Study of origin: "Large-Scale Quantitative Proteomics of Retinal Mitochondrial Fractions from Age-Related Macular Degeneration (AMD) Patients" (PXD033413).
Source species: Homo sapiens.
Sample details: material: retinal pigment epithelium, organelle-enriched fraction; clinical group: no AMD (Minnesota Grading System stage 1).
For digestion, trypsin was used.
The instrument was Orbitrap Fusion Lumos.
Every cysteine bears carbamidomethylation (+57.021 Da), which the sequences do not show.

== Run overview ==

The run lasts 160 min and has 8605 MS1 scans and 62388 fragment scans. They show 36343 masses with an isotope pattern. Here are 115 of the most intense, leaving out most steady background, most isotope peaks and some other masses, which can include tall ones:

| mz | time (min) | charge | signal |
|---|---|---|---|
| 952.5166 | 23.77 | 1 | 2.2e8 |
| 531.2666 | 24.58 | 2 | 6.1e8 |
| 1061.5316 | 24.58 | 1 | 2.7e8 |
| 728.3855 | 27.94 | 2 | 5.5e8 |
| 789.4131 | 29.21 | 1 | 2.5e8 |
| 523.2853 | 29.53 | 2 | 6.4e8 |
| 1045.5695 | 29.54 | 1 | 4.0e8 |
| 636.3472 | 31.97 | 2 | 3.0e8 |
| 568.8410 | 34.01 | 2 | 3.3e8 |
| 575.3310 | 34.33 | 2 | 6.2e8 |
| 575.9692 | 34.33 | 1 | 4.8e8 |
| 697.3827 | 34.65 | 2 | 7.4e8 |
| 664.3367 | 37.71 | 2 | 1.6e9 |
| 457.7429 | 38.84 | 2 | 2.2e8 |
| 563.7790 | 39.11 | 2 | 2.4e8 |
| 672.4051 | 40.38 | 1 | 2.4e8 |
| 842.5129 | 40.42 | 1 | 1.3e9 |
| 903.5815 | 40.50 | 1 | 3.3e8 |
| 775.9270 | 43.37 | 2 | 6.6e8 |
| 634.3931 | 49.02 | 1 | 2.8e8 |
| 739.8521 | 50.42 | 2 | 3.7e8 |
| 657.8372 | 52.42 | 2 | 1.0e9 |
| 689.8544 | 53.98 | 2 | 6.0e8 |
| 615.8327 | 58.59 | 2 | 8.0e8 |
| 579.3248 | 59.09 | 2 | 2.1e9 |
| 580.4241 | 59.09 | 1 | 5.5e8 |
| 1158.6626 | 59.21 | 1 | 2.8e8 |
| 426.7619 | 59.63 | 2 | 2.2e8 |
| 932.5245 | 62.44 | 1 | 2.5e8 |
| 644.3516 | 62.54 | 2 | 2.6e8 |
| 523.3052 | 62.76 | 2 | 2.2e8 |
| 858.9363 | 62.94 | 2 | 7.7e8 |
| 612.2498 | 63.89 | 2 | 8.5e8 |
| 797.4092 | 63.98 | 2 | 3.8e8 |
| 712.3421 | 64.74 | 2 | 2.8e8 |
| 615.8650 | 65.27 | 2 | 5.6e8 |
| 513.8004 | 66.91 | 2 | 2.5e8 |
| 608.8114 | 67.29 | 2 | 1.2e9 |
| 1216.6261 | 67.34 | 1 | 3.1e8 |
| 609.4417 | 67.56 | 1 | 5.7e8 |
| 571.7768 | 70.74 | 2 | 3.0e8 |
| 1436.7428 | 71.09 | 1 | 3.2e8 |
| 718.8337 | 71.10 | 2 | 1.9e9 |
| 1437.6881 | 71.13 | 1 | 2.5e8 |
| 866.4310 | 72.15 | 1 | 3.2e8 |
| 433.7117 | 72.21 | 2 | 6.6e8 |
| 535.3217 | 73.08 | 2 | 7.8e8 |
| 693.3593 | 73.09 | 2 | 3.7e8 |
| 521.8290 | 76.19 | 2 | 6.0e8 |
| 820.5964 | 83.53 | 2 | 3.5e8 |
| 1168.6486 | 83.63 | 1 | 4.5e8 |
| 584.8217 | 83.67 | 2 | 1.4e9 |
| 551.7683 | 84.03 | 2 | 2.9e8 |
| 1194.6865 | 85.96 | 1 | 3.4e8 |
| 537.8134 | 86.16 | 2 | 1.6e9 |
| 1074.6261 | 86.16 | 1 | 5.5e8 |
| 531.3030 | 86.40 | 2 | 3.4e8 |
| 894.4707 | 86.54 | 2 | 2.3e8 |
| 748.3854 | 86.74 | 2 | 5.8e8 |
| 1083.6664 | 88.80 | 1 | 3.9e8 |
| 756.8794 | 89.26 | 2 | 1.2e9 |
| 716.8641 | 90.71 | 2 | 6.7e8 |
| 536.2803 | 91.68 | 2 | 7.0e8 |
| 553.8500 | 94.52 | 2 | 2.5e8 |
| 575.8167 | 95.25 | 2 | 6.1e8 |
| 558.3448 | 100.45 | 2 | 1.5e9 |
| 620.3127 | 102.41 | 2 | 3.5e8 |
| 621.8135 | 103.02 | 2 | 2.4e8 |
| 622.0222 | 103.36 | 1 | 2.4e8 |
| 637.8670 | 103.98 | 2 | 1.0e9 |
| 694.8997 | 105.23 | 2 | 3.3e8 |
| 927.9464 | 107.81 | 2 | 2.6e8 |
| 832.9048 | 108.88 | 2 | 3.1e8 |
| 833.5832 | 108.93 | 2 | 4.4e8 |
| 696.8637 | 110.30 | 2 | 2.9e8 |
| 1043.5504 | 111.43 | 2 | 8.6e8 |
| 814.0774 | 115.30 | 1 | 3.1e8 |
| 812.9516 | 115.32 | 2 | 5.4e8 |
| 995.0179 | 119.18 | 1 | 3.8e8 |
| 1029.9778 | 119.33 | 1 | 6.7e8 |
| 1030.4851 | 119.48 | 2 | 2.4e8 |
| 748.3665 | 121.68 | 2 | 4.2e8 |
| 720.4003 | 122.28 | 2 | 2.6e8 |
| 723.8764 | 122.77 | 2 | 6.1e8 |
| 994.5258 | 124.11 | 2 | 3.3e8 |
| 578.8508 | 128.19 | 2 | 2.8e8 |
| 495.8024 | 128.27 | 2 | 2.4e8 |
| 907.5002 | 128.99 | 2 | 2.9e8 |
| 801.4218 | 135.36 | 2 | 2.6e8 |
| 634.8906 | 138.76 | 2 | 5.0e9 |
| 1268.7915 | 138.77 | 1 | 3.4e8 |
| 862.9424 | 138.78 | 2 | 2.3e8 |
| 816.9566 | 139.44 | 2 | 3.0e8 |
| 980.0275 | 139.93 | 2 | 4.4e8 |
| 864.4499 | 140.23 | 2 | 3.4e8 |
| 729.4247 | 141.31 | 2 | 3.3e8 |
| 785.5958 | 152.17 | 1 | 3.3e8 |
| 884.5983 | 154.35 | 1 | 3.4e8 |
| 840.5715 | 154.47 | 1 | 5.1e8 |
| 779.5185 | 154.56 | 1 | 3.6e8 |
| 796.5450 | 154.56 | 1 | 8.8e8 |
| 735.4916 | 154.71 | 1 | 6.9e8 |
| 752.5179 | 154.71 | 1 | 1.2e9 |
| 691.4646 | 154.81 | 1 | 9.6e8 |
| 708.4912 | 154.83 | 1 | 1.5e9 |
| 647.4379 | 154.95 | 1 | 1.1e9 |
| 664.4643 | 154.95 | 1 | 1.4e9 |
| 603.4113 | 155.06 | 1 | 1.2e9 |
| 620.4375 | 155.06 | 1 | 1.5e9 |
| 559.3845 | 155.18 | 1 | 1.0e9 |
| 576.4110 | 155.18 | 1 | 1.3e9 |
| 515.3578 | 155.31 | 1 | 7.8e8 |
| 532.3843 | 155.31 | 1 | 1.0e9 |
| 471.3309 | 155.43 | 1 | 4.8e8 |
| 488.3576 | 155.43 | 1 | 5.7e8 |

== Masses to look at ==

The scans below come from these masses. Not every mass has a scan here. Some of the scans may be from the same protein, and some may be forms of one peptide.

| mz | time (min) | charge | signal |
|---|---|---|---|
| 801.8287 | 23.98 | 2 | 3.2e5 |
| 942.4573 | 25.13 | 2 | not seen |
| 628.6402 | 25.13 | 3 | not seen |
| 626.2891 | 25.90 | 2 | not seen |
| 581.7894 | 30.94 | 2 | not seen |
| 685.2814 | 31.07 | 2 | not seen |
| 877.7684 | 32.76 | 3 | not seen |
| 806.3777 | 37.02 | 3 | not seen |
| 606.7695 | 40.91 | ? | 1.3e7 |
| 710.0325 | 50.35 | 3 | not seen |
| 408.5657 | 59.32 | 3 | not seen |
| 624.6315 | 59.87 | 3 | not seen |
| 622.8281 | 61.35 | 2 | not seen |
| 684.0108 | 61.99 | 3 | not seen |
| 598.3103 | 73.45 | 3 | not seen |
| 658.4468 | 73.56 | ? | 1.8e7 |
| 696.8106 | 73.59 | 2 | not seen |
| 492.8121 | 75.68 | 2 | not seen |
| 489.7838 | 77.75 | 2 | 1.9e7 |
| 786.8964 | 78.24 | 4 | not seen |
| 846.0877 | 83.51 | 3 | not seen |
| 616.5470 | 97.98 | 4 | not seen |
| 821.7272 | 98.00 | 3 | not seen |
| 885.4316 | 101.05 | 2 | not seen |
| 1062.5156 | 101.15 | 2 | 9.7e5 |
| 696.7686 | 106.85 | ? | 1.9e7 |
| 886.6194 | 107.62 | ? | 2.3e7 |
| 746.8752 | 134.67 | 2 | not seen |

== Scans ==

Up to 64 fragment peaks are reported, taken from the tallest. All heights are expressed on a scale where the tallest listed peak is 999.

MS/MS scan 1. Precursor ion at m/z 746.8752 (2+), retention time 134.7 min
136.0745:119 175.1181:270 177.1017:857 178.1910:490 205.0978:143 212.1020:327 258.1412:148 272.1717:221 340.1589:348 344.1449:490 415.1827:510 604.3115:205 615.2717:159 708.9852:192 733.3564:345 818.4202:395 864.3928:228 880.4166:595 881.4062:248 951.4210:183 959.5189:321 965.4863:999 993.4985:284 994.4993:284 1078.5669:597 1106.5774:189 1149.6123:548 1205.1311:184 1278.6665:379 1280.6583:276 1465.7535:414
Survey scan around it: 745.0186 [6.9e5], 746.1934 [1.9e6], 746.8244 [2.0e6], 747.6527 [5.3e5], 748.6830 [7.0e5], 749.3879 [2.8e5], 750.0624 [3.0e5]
Assignment: DDLALFCLQELR
Confidence in the match: strong
Lower-ranked matches: -
Protein: ER membrane protein complex subunit 2 (EMC2, Q15006)
Annotation:
mz,ion
175.1181,y1
344.1449,b3
415.1827,b4
818.4202,y6
965.4863,y7
1078.5669,y8
1149.6123,y9

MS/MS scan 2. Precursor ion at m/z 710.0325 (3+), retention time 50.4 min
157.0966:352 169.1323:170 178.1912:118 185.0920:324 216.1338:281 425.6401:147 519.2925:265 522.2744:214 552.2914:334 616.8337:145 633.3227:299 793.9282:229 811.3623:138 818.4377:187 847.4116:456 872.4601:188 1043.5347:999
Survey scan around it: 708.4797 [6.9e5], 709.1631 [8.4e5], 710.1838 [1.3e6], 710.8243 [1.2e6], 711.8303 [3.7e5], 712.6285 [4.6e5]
Assignment: SPSNGVGSLASKPVDVASDNVK
Confidence in the match: weak
Lower-ranked matches: -
Protein: Trimeric intracellular cation channel type B (TMEM38B, Q9NVV0), if the peptide is right
Annotation:
mz,ion
157.0966,a2
185.0920,b2
216.1338,internal-SK
522.2744,y10 2+
633.3227,y6
793.9282,y16 2+
847.4116,y8
1043.5347,y10

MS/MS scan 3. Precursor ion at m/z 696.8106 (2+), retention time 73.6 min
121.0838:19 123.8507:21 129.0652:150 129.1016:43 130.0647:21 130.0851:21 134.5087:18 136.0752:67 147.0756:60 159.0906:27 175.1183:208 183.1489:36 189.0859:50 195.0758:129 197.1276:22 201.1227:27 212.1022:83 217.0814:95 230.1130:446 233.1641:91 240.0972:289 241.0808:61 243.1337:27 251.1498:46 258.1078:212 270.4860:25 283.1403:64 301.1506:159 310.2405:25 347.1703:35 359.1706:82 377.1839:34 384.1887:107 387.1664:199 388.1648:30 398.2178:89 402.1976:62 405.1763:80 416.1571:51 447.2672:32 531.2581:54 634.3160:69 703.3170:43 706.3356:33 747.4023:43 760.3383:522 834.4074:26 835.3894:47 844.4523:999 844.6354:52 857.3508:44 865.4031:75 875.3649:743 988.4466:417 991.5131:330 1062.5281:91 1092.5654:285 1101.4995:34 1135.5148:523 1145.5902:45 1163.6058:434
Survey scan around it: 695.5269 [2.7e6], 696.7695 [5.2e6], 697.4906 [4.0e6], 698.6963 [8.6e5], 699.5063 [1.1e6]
Assignment: EQFLDGDGWT(-18.01)SR
Confidence in the match: weak
Lower-ranked matches: EQFLDGDGWTS(-18.01)R (very weak); EQFLDGD(-18.01)GWTSR (very weak)
Protein: Calreticulin (CALR, P27797)
Annotation (best match):
mz,ion
159.0906,W immonium
175.1183,y1
230.1130,a2
240.0972,b2-H2O
241.0808,b2-NH3
258.1078,b2
377.1839,a3
387.1664,b3-H2O
405.1763,b3
416.1571,internal-GDGW
703.3170,y6
760.3383,y7
857.3508,y8-H2O
875.3649,y8
988.4466,y9
1135.5148,y10

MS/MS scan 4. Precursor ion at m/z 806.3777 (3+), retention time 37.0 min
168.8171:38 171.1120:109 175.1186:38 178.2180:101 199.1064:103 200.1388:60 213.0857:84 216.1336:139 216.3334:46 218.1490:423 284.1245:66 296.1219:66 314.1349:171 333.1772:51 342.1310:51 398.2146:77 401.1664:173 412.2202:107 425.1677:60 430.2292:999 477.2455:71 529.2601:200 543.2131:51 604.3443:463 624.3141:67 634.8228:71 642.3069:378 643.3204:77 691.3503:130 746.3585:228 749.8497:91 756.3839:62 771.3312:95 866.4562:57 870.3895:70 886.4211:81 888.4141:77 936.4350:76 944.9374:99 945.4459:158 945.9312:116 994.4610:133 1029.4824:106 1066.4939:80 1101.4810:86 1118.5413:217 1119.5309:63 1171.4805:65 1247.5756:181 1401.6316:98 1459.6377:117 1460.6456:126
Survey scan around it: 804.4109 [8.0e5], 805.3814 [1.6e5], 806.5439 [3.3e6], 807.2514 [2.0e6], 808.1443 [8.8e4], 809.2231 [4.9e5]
Assignment: PTDSKPEDWDKPEHIPDPDAK
Confidence in the match: very strong
Lower-ranked matches: -
Protein: Calreticulin (CALR, P27797)
Annotation:
mz,ion
171.1120,a2
199.1064,b2
200.1388,y2-H2O
213.0857,internal-PD
216.1336,internal-SK
218.1490,y2
284.1245,internal-PDA
296.1219,b3-H2O
314.1349,b3
333.1772,y3
342.1310,internal-PED
401.1664,b4
412.2202,y4-H2O
425.1677,internal-PDPD
430.2292,y4
477.2455,internal-PEHI
529.2601,b5
642.3069,y6
771.3312,internal-PEDWDK
870.3895,b8
888.4141,b15 2+
936.4350,y16-NH3 2+
944.9374,y16 2+
945.4459,y16 2+ iso1
994.4610,b17 2+
1118.5413,y10
1171.4805,b10

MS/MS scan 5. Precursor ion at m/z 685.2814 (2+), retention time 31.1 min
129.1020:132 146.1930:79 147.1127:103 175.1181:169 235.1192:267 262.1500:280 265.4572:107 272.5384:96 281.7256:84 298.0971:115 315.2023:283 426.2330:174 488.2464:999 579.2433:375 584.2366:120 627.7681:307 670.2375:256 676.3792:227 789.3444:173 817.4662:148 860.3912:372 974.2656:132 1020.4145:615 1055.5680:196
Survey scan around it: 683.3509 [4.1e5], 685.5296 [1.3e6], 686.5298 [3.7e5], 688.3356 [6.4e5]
Assignment: DPHCAWDPESR
Confidence in the match: very strong
Lower-ranked matches: -
Protein: Semaphorin-4A (SEMA4A, Q9H3S1)
Annotation:
mz,ion
175.1181,y1
235.1192,internal-PH
262.1500,y2
298.0971,internal-HC
488.2464,y4
579.2433,y9 2+
627.7681,y10 2+
789.3444,y6
860.3912,y7
1020.4145,y8

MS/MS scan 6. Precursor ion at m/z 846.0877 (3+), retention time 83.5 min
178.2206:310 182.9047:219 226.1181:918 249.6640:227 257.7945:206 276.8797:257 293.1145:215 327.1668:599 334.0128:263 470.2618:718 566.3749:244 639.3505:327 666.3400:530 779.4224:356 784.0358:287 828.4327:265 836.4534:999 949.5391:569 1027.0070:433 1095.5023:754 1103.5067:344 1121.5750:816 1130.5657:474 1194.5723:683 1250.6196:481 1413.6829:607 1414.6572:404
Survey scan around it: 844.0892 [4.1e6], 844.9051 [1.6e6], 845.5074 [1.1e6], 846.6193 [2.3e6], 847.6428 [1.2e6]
Assignment: ASPQTPGKENIYEGDLGLGGYELK
Confidence in the match: strong
Lower-ranked matches: -
Protein: Sodium/hydrogen exchanger 9 (SLC9A9, Q8IVB4)
Annotation:
mz,ion
327.1668,internal-PQT
666.3400,y6
779.4224,y7
836.4534,y8
949.5391,y9
1121.5750,y11
1250.6196,y12
1413.6829,y13

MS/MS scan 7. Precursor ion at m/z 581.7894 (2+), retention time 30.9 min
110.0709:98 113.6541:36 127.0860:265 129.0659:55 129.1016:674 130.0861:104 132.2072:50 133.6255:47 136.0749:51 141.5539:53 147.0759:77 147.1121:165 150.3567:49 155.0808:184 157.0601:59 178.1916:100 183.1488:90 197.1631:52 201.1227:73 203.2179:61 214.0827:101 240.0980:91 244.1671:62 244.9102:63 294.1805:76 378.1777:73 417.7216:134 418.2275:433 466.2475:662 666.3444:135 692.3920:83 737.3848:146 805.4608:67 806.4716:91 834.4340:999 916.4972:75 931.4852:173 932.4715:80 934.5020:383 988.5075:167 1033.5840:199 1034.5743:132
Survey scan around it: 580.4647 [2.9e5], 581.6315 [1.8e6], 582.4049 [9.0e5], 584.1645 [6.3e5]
Assignment: SSGPPATFPSSK
Confidence in the match: very strong
Lower-ranked matches: -
Protein: 2-oxoglutarate dehydrogenase-like, mitochondrial (OGDHL, Q9ULD0)
Annotation:
mz,ion
127.0860,internal-GP-CO
129.1016,y1-H2O
130.0861,y1-NH3
147.0759,a2
147.1121,y1
155.0808,internal-GP
157.0601,b2-H2O
214.0827,b3-H2O
417.7216,y8 2+
418.2275,y4
466.2475,y9 2+
666.3444,y6
737.3848,y7
834.4340,y8
931.4852,y9
988.5075,y10

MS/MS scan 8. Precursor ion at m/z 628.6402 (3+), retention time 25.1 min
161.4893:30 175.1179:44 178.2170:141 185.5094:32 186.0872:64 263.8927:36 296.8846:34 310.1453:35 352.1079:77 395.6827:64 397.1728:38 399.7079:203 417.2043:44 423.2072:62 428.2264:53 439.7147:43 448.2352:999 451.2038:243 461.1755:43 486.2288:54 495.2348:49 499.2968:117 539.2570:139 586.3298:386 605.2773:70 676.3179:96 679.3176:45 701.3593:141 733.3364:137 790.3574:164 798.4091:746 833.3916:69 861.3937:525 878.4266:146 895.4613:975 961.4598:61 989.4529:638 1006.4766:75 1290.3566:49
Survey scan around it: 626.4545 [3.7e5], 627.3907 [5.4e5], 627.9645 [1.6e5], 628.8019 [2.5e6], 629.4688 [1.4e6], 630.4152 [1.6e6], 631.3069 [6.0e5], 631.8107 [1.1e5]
Assignment: GAGAGHPGAGGAQPPDSPAGVR
Confidence in the match: very strong
Lower-ranked matches: -
Protein: Beta-1-syntrophin (SNTB1, Q13884)
Annotation:
mz,ion
175.1179,y1
186.0872,b3
395.6827,b11 2+
397.1728,internal-PPDS
399.7079,y8 2+
423.2072,a6
448.2352,y9 2+
451.2038,b6
486.2288,b13-H2O 2+
495.2348,b13 2+
499.2968,y5
586.3298,y6
605.2773,b8
676.3179,b9
701.3593,y7
733.3364,b10
790.3574,b11
798.4091,y8
861.3937,b12
878.4266,y20 2+
895.4613,y9
961.4598,a13
989.4529,b13

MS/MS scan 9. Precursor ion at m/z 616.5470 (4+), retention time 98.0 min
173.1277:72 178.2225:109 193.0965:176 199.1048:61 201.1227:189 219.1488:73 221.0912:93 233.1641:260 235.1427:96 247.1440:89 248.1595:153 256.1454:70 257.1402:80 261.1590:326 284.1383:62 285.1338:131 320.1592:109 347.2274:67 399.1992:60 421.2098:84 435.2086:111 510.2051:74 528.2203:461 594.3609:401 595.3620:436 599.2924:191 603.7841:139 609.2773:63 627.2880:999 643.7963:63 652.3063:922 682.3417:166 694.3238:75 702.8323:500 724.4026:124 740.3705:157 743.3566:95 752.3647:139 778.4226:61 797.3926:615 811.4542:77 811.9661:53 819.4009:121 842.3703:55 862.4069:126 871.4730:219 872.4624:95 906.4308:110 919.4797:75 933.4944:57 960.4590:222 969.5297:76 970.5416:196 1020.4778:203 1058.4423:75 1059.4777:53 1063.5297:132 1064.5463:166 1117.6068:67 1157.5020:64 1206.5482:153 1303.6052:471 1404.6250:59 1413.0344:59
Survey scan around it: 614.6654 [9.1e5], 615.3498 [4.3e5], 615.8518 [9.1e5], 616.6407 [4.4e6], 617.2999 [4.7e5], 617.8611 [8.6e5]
Assignment: HFAGDVLGYVTPWNSHGYDVTK
Confidence in the match: very strong
Lower-ranked matches: -
Protein: Chitinase domain-containing protein 1 (CHID1, Q9BWS9)
Annotation:
mz,ion
173.1277,internal-VT-CO
193.0965,internal-GY-CO
201.1227,internal-VT
221.0912,internal-GY
248.1595,y2
256.1454,internal-PW-CO
257.1402,a2
284.1383,internal-PW
285.1338,b2
320.1592,internal-GYV
347.2274,y3
399.1992,b8 2+
421.2098,internal-GYVT
435.2086,y11 3+
510.2051,b5-H2O
528.2203,b5
599.2924,a6
603.7841,y10 2+
609.2773,b6-H2O
627.2880,b6
643.7963,y11-NH3 2+
652.3063,y11 2+
682.3417,y6
694.3238,y12-NH3 2+
702.8323,y12 2+
740.3705,b7
743.3566,y13-H2O 2+
752.3647,y13 2+
797.3926,b8
819.4009,y7
862.4069,y15 2+
906.4308,y8
960.4590,b9
1020.4778,y9
1206.5482,y10
1303.6052,y11

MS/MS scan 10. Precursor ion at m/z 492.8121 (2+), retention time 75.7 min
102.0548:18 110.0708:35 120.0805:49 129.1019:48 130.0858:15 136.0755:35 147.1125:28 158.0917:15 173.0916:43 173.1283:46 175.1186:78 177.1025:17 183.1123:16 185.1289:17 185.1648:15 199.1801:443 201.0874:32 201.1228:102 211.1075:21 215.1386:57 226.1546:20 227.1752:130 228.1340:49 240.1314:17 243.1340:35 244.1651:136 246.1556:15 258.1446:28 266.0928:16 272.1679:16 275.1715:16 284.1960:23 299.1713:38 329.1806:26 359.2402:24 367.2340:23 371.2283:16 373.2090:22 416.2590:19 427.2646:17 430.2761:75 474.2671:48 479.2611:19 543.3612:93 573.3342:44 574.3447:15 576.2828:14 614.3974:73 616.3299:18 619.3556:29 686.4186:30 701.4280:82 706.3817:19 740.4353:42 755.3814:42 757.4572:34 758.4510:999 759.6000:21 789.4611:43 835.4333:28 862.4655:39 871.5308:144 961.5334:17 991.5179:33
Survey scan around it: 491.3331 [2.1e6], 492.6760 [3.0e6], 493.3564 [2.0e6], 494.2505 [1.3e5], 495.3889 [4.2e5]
Assignment: LLGSALALAR
Confidence in the match: very strong
Lower-ranked matches: -
Protein: NADPH oxidase 2 (CYBB, P04839)
Annotation:
mz,ion
158.0917,y1-NH3
175.1186,y1
185.1289,internal-AL
199.1801,a2
227.1752,b2
246.1556,y2
258.1446,internal-LGS
284.1960,b3
329.1806,internal-LGSA
359.2402,y3
371.2283,b4
427.2646,y9-H2O 2+
430.2761,y4
543.3612,y5
614.3974,y6
701.4280,y7
740.4353,y8-H2O
758.4510,y8
871.5308,y9

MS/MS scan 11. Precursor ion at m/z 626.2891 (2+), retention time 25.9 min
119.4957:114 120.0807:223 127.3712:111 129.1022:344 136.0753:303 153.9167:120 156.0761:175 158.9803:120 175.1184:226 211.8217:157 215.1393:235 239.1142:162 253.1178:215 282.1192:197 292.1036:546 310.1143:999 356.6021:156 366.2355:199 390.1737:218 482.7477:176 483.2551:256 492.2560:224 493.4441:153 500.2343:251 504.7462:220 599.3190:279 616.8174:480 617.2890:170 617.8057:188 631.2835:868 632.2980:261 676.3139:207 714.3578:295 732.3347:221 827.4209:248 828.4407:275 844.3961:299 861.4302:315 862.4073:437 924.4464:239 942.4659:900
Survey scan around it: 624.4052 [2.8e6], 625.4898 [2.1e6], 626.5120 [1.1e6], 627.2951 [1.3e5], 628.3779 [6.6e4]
Assignment: GDHPLTPGSHYA
Confidence in the match: strong
Lower-ranked matches: -
Protein: Calcium release-activated calcium channel protein 1 (ORAI1, Q96D31)
Annotation:
mz,ion
136.0753,Y immonium
215.1393,internal-LT
253.1178,y2
282.1192,a3
292.1036,b3-H2O
310.1143,b3
390.1737,y3
500.2343,b10 2+
617.2890,precursor-H2O 2+
631.2835,y6
732.3347,y7
844.3961,b9-H2O
862.4073,b9
942.4659,y9

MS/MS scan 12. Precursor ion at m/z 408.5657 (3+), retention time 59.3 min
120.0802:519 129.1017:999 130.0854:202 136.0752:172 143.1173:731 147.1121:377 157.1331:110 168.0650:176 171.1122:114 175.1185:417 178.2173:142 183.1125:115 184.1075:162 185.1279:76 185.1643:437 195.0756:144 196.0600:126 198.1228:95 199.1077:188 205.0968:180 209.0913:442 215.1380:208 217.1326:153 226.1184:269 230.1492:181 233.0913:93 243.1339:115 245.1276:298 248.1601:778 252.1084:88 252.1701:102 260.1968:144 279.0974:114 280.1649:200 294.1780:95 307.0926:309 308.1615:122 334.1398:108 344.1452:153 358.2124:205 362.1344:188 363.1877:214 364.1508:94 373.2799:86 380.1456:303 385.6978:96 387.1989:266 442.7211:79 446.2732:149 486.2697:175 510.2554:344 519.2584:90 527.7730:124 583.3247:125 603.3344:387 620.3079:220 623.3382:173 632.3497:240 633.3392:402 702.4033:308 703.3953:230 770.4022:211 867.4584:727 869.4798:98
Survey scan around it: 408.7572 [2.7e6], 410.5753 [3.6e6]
Assignment: unknown

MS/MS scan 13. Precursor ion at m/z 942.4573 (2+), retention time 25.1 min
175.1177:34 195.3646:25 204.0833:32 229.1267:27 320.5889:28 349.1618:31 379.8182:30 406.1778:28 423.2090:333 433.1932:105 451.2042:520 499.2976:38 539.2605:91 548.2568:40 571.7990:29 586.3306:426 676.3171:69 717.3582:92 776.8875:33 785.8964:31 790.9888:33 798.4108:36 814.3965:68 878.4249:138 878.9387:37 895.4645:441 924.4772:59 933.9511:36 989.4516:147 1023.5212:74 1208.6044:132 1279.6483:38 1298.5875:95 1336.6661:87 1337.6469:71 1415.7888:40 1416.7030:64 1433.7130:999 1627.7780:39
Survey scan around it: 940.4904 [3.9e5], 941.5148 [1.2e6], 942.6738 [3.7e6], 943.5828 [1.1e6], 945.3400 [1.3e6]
The same neutral mass as scan 8, at another charge and at about the same time. Recurring here: scan 8's b9, b13, y1, y5, y6, y8, y9 and y20 2+.
Assignment: GAGAGHPGAGGAQPPDSPAGVR
Confidence in the match: very strong
Lower-ranked matches: -
Protein: Beta-1-syntrophin (SNTB1, Q13884)
Annotation:
mz,ion
175.1177,y1
349.1618,internal-GHPG
423.2090,a6
433.1932,b6-H2O
451.2042,b6
499.2976,y5
548.2568,b7
586.3306,y6
676.3171,b9
717.3582,y16 2+
776.8875,y17-H2O 2+
785.8964,y17 2+
798.4108,y8
814.3965,y18 2+
878.4249,y20 2+
895.4645,y9
933.9511,precursor-NH3 2+
989.4516,b13
1023.5212,y10
1208.6044,y13
1279.6483,y14
1298.5875,b16
1336.6661,y15
1416.7030,y16-NH3
1433.7130,y16
1627.7780,y18

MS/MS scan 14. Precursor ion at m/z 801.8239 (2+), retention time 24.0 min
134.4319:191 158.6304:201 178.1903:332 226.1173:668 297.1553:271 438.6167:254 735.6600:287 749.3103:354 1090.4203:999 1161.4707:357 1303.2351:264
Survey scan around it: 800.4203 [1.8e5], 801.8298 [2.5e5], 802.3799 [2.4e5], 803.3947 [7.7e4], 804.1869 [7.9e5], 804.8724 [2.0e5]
Assignment: (+42.01)-SSPQAPEDGQGCGDR
Confidence in the match: weak
Lower-ranked matches: -
Protein: Acyl-coenzyme A thioesterase 8 (ACOT8, O14734), if the peptide is right
Annotation:
mz,ion
226.1173,internal-PQ
297.1553,internal-PQA
749.3103,y7
1090.4203,y10
1161.4707,y11

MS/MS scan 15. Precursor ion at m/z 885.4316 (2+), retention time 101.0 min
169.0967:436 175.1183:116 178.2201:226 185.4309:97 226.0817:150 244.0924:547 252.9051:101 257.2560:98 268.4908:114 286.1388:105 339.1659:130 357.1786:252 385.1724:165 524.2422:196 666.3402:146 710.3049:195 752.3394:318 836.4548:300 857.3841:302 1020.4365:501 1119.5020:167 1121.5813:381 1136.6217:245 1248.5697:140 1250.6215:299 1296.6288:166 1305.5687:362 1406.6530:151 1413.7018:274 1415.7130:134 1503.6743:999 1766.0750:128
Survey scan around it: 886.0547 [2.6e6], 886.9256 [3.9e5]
Against scan 6, the neutral mass is about 766.39 Da lighter. Shared peaks include that scan's y6, y8, y11, y12 and y13.
Assignment: ENIYEGDLGLGGYELK
Confidence in the match: strong
Lower-ranked matches: -
Protein: Sodium/hydrogen exchanger 9 (SLC9A9, Q8IVB4)
Annotation:
mz,ion
226.0817,b2-H2O
244.0924,b2
286.1388,internal-GDL
339.1659,b3-H2O
357.1786,b3
666.3402,y6
836.4548,y8
1121.5813,y11
1250.6215,y12
1413.7018,y13
Looks chimeric with: APVPTGEVYFADSFDR/2 at m/z 885.92, with b2 169.0967, y1 175.1183, y4 524.2422, y6 710.3049, y8 1020.4365, y9 1119.5020, y11 1305.5687, y13 1503.6743

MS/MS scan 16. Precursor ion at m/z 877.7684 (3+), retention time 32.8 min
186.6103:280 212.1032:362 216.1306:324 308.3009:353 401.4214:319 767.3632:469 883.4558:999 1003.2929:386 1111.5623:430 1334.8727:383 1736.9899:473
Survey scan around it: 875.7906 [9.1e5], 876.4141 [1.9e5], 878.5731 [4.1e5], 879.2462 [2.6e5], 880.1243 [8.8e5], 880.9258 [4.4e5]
Assignment: unidentified

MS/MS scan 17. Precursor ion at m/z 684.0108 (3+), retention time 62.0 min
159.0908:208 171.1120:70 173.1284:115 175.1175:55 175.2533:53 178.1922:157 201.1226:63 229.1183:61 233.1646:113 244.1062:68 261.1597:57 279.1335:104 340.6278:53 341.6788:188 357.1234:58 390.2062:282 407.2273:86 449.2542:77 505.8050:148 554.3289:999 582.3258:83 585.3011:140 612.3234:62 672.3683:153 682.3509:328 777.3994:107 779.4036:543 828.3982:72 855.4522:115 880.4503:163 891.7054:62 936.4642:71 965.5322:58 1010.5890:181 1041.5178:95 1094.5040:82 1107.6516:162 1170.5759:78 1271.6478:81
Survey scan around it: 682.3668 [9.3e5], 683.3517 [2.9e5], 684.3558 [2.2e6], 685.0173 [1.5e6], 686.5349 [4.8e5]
Assignment: KGSPVSEIGWETPPPESPR
Confidence in the match: strong
Lower-ranked matches: -
Protein: Beta-1-syntrophin (SNTB1, Q13884)
Annotation:
mz,ion
159.0908,W immonium
171.1120,internal-IG
175.1175,y1
244.1062,internal-GW
341.6788,y6 2+
390.2062,y7 2+
585.3011,y5
682.3509,y6
779.4036,y7
855.4522,b9
880.4503,y8
1041.5178,b10
1170.5759,b11

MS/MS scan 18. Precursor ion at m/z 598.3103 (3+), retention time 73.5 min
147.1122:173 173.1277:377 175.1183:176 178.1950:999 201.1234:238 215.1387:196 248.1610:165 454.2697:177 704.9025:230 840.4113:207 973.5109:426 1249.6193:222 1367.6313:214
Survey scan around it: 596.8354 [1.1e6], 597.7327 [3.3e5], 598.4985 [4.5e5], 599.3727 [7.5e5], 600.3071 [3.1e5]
Assignment: ISTEIEFPEKLEETK
Confidence in the match: strong
Lower-ranked matches: -
Protein: Ventricular zone-expressed PH domain-containing protein homolog 1 (VEPH1, Q14D04)
Annotation:
mz,ion
147.1122,y1
173.1277,a2
201.1234,b2
248.1610,y2
840.4113,y14 2+
973.5109,y8
1249.6193,y10

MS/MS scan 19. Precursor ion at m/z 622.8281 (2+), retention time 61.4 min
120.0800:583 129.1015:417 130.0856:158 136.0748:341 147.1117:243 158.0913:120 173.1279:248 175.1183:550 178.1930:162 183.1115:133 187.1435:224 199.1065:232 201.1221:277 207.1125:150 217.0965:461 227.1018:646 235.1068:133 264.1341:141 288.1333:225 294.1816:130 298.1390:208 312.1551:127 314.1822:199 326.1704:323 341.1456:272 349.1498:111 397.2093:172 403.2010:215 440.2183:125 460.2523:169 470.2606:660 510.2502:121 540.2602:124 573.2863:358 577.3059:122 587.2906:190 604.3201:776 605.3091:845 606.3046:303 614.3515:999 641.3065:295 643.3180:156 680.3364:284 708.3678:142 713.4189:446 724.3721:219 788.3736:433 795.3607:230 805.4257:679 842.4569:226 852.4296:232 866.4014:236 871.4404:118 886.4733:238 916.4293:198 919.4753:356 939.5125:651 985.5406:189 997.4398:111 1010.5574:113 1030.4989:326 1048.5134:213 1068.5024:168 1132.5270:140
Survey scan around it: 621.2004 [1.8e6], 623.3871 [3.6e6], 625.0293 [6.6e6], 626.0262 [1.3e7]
Assignment: FSAPEVPAEVAK
Confidence in the match: very strong
Lower-ranked matches: -
Protein: Phospholipid-transporting ATPase ABCA7 (ABCA7, Q8IZY2)
Annotation:
mz,ion
120.0800,F immonium
129.1015,y1-H2O
130.0856,y1-NH3
147.1117,y1
201.1221,y2-NH3
207.1125,a2
217.0965,b2-H2O
235.1068,b2
288.1333,b3-H2O
298.1390,internal-APE
326.1704,internal-PEV
397.2093,internal-APEV
403.2010,b4
470.2606,y9 2+
614.3515,y6
713.4189,y7
842.4569,y8
939.5125,y9
1010.5574,y10

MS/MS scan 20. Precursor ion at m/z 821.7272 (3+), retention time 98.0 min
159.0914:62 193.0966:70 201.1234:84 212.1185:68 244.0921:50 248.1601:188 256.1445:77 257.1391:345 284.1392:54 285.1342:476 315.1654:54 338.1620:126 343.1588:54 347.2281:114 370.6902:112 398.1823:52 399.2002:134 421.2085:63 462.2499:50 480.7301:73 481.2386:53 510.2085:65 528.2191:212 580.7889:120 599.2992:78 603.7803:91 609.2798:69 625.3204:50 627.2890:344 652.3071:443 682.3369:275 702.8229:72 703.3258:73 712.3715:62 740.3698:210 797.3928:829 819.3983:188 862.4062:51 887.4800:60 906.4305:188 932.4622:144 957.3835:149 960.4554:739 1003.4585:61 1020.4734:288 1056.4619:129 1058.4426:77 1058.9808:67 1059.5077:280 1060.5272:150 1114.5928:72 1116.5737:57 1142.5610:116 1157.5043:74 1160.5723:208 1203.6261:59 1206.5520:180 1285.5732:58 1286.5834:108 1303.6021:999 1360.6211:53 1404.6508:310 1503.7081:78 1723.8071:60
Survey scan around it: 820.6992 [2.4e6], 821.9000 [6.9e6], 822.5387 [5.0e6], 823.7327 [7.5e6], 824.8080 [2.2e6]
Same neutral mass as scan 9, in a different charge state and at about the same time. Recurring here: that scan's y8, y9, y10, y10 2+, y11, y11 2+, y12 2+ and y15 2+.
Assignment: HFAGDVLGYVTPWNSHGYDVTK
Confidence in the match: very strong
Lower-ranked matches: -
Protein: Chitinase domain-containing protein 1 (CHID1, Q9BWS9)
Annotation:
mz,ion
159.0914,W immonium
201.1234,internal-VT
244.0921,internal-AGD
248.1601,y2
256.1445,internal-PW-CO
257.1391,a2
284.1392,internal-PW
285.1342,b2
338.1620,b3-H2O
343.1588,internal-AGDV
347.2281,y3
370.6902,b7 2+
398.1823,internal-PWN
399.2002,b8 2+
421.2085,internal-GYVT
480.7301,b9 2+
510.2085,b5-H2O
528.2191,b5
580.7889,b11 2+
603.7803,y10 2+
609.2798,b6-H2O
625.3204,y5
627.2890,b6
652.3071,y11 2+
682.3369,y6
702.8229,y12 2+
703.3258,y12 2+ iso1
712.3715,a7
740.3698,b7
797.3928,b8
819.3983,y7
862.4062,y15 2+
906.4305,y8
932.4622,a9
960.4554,b9
1020.4734,y9
1058.9808,b19 2+
1142.5610,b11-H2O
1160.5723,b11
1206.5520,y10
1286.5834,y11-NH3
1303.6021,y11
1404.6508,y12
1503.7081,y13
1723.8071,y15

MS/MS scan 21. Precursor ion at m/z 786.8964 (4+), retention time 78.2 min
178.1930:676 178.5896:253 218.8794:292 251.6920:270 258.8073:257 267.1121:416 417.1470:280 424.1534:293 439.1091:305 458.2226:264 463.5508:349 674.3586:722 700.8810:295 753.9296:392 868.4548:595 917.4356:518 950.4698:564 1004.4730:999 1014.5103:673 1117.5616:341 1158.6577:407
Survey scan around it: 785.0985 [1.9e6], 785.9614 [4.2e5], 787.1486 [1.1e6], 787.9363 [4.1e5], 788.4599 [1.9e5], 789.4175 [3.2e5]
Assignment: CLREEIHKDLLVTGAYEISDQSGGAGGLR
Confidence in the match: weak
Lower-ranked matches: -
Protein: Transmembrane emp24 domain-containing protein 10 (TMED10, P49755), if the peptide is right
Annotation:
mz,ion
674.3586,y8
868.4548,b15 2+
917.4356,y10
1004.4730,y11
1014.5103,b17 2+
1117.5616,y12

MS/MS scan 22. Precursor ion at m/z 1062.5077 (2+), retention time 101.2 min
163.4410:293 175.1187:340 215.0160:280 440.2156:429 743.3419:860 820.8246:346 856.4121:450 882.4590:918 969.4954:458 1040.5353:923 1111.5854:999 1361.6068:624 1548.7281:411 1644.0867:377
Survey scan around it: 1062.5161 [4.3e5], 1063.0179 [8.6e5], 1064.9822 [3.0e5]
Assignment: NMDPLNDNVAALLHQSTDR
Confidence in the match: strong
Lower-ranked matches: -
Protein: Myosin-14 (MYH14, Q7Z406)
Annotation:
mz,ion
175.1187,y1
440.2156,internal-DPLN
743.3419,y6
856.4121,y7
882.4590,y16 2+
969.4954,y8
1040.5353,y9
1111.5854,y10

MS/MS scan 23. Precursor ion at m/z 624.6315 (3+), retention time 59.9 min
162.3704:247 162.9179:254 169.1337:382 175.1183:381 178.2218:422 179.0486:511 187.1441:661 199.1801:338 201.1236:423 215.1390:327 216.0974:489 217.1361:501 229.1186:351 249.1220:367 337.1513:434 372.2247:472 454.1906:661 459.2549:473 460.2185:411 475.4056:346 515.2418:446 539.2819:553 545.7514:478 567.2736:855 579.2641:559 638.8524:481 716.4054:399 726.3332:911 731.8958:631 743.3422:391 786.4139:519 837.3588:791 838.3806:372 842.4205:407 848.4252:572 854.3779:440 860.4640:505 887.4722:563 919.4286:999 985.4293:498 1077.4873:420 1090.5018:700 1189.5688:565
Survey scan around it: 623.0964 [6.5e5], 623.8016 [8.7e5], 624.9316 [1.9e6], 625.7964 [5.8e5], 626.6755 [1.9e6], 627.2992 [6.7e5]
Assignment: QKFETPGVMQFSSEEK
Confidence in the match: strong
Lower-ranked matches: -
Protein: 2-oxoglutarate dehydrogenase-like, mitochondrial (OGDHL, Q9ULD0)
Annotation:
mz,ion
579.2641,y5
726.3332,y6
837.3588,y7-NH3
854.3779,y7
887.4722,b8
985.4293,y8

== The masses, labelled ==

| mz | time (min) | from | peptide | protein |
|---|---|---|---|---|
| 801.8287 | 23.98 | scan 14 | (+42.01)-SSPQAPEDGQGCGDR (uncertain) | ACOT8, if the peptide is right |
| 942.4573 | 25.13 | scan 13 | GAGAGHPGAGGAQPPDSPAGVR | SNTB1 |
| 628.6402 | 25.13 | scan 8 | GAGAGHPGAGGAQPPDSPAGVR | SNTB1 |
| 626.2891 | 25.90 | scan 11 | GDHPLTPGSHYA | ORAI1 |
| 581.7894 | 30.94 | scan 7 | SSGPPATFPSSK | OGDHL |
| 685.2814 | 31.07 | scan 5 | DPHCAWDPESR | SEMA4A |
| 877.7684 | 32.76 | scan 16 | not assigned | - |
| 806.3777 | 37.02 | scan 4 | PTDSKPEDWDKPEHIPDPDAK | CALR |
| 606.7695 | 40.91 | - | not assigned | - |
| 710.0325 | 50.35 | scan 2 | SPSNGVGSLASKPVDVASDNVK (uncertain) | TMEM38B, if the peptide is right |
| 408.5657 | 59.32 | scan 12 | not assigned | - |
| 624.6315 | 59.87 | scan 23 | QKFETPGVMQFSSEEK | OGDHL |
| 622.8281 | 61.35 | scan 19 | FSAPEVPAEVAK | ABCA7 |
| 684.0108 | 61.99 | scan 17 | KGSPVSEIGWETPPPESPR | SNTB1 |
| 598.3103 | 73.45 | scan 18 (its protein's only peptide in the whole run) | ISTEIEFPEKLEETK | VEPH1 (rests on one peptide) |
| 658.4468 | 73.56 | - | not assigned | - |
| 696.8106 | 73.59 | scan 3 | EQFLDGDGWT(-18.01)SR (site uncertain) | CALR |
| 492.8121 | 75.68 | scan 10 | LLGSALALAR | CYBB |
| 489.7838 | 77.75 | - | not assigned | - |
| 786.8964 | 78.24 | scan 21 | CLREEIHKDLLVTGAYEISDQSGGAGGLR (uncertain) | TMED10, if the peptide is right |
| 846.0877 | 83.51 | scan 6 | ASPQTPGKENIYEGDLGLGGYELK | SLC9A9 |
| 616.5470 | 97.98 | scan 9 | HFAGDVLGYVTPWNSHGYDVTK | CHID1 |
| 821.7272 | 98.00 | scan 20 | HFAGDVLGYVTPWNSHGYDVTK | CHID1 |
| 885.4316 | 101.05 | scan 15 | ENIYEGDLGLGGYELK | SLC9A9 |
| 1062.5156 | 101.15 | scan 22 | NMDPLNDNVAALLHQSTDR | MYH14 |
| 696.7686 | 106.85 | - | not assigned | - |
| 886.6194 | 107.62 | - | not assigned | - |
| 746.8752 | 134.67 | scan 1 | DDLALFCLQELR | EMC2 |

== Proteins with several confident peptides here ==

- Scans 3 and 4: 2 peptides of Calreticulin (CALR, P27797). These scans cover residues 25-36 and 228-248 of its 417 residues.
- Scans 6 and 15: 2 peptides of Sodium/hydrogen exchanger 9 (SLC9A9, Q8IVB4). These scans cover residues 611-634 of its 645 residues.
- Scans 7 and 23: 2 peptides of 2-oxoglutarate dehydrogenase-like, mitochondrial (OGDHL, Q9ULD0). These scans cover residues 33-44 and 223-238 of its 1010 residues.
- Scans 8, 13 and 17: 2 peptides of Beta-1-syntrophin (SNTB1, Q13884). These scans cover residues 71-92 and 203-221 of its 538 residues.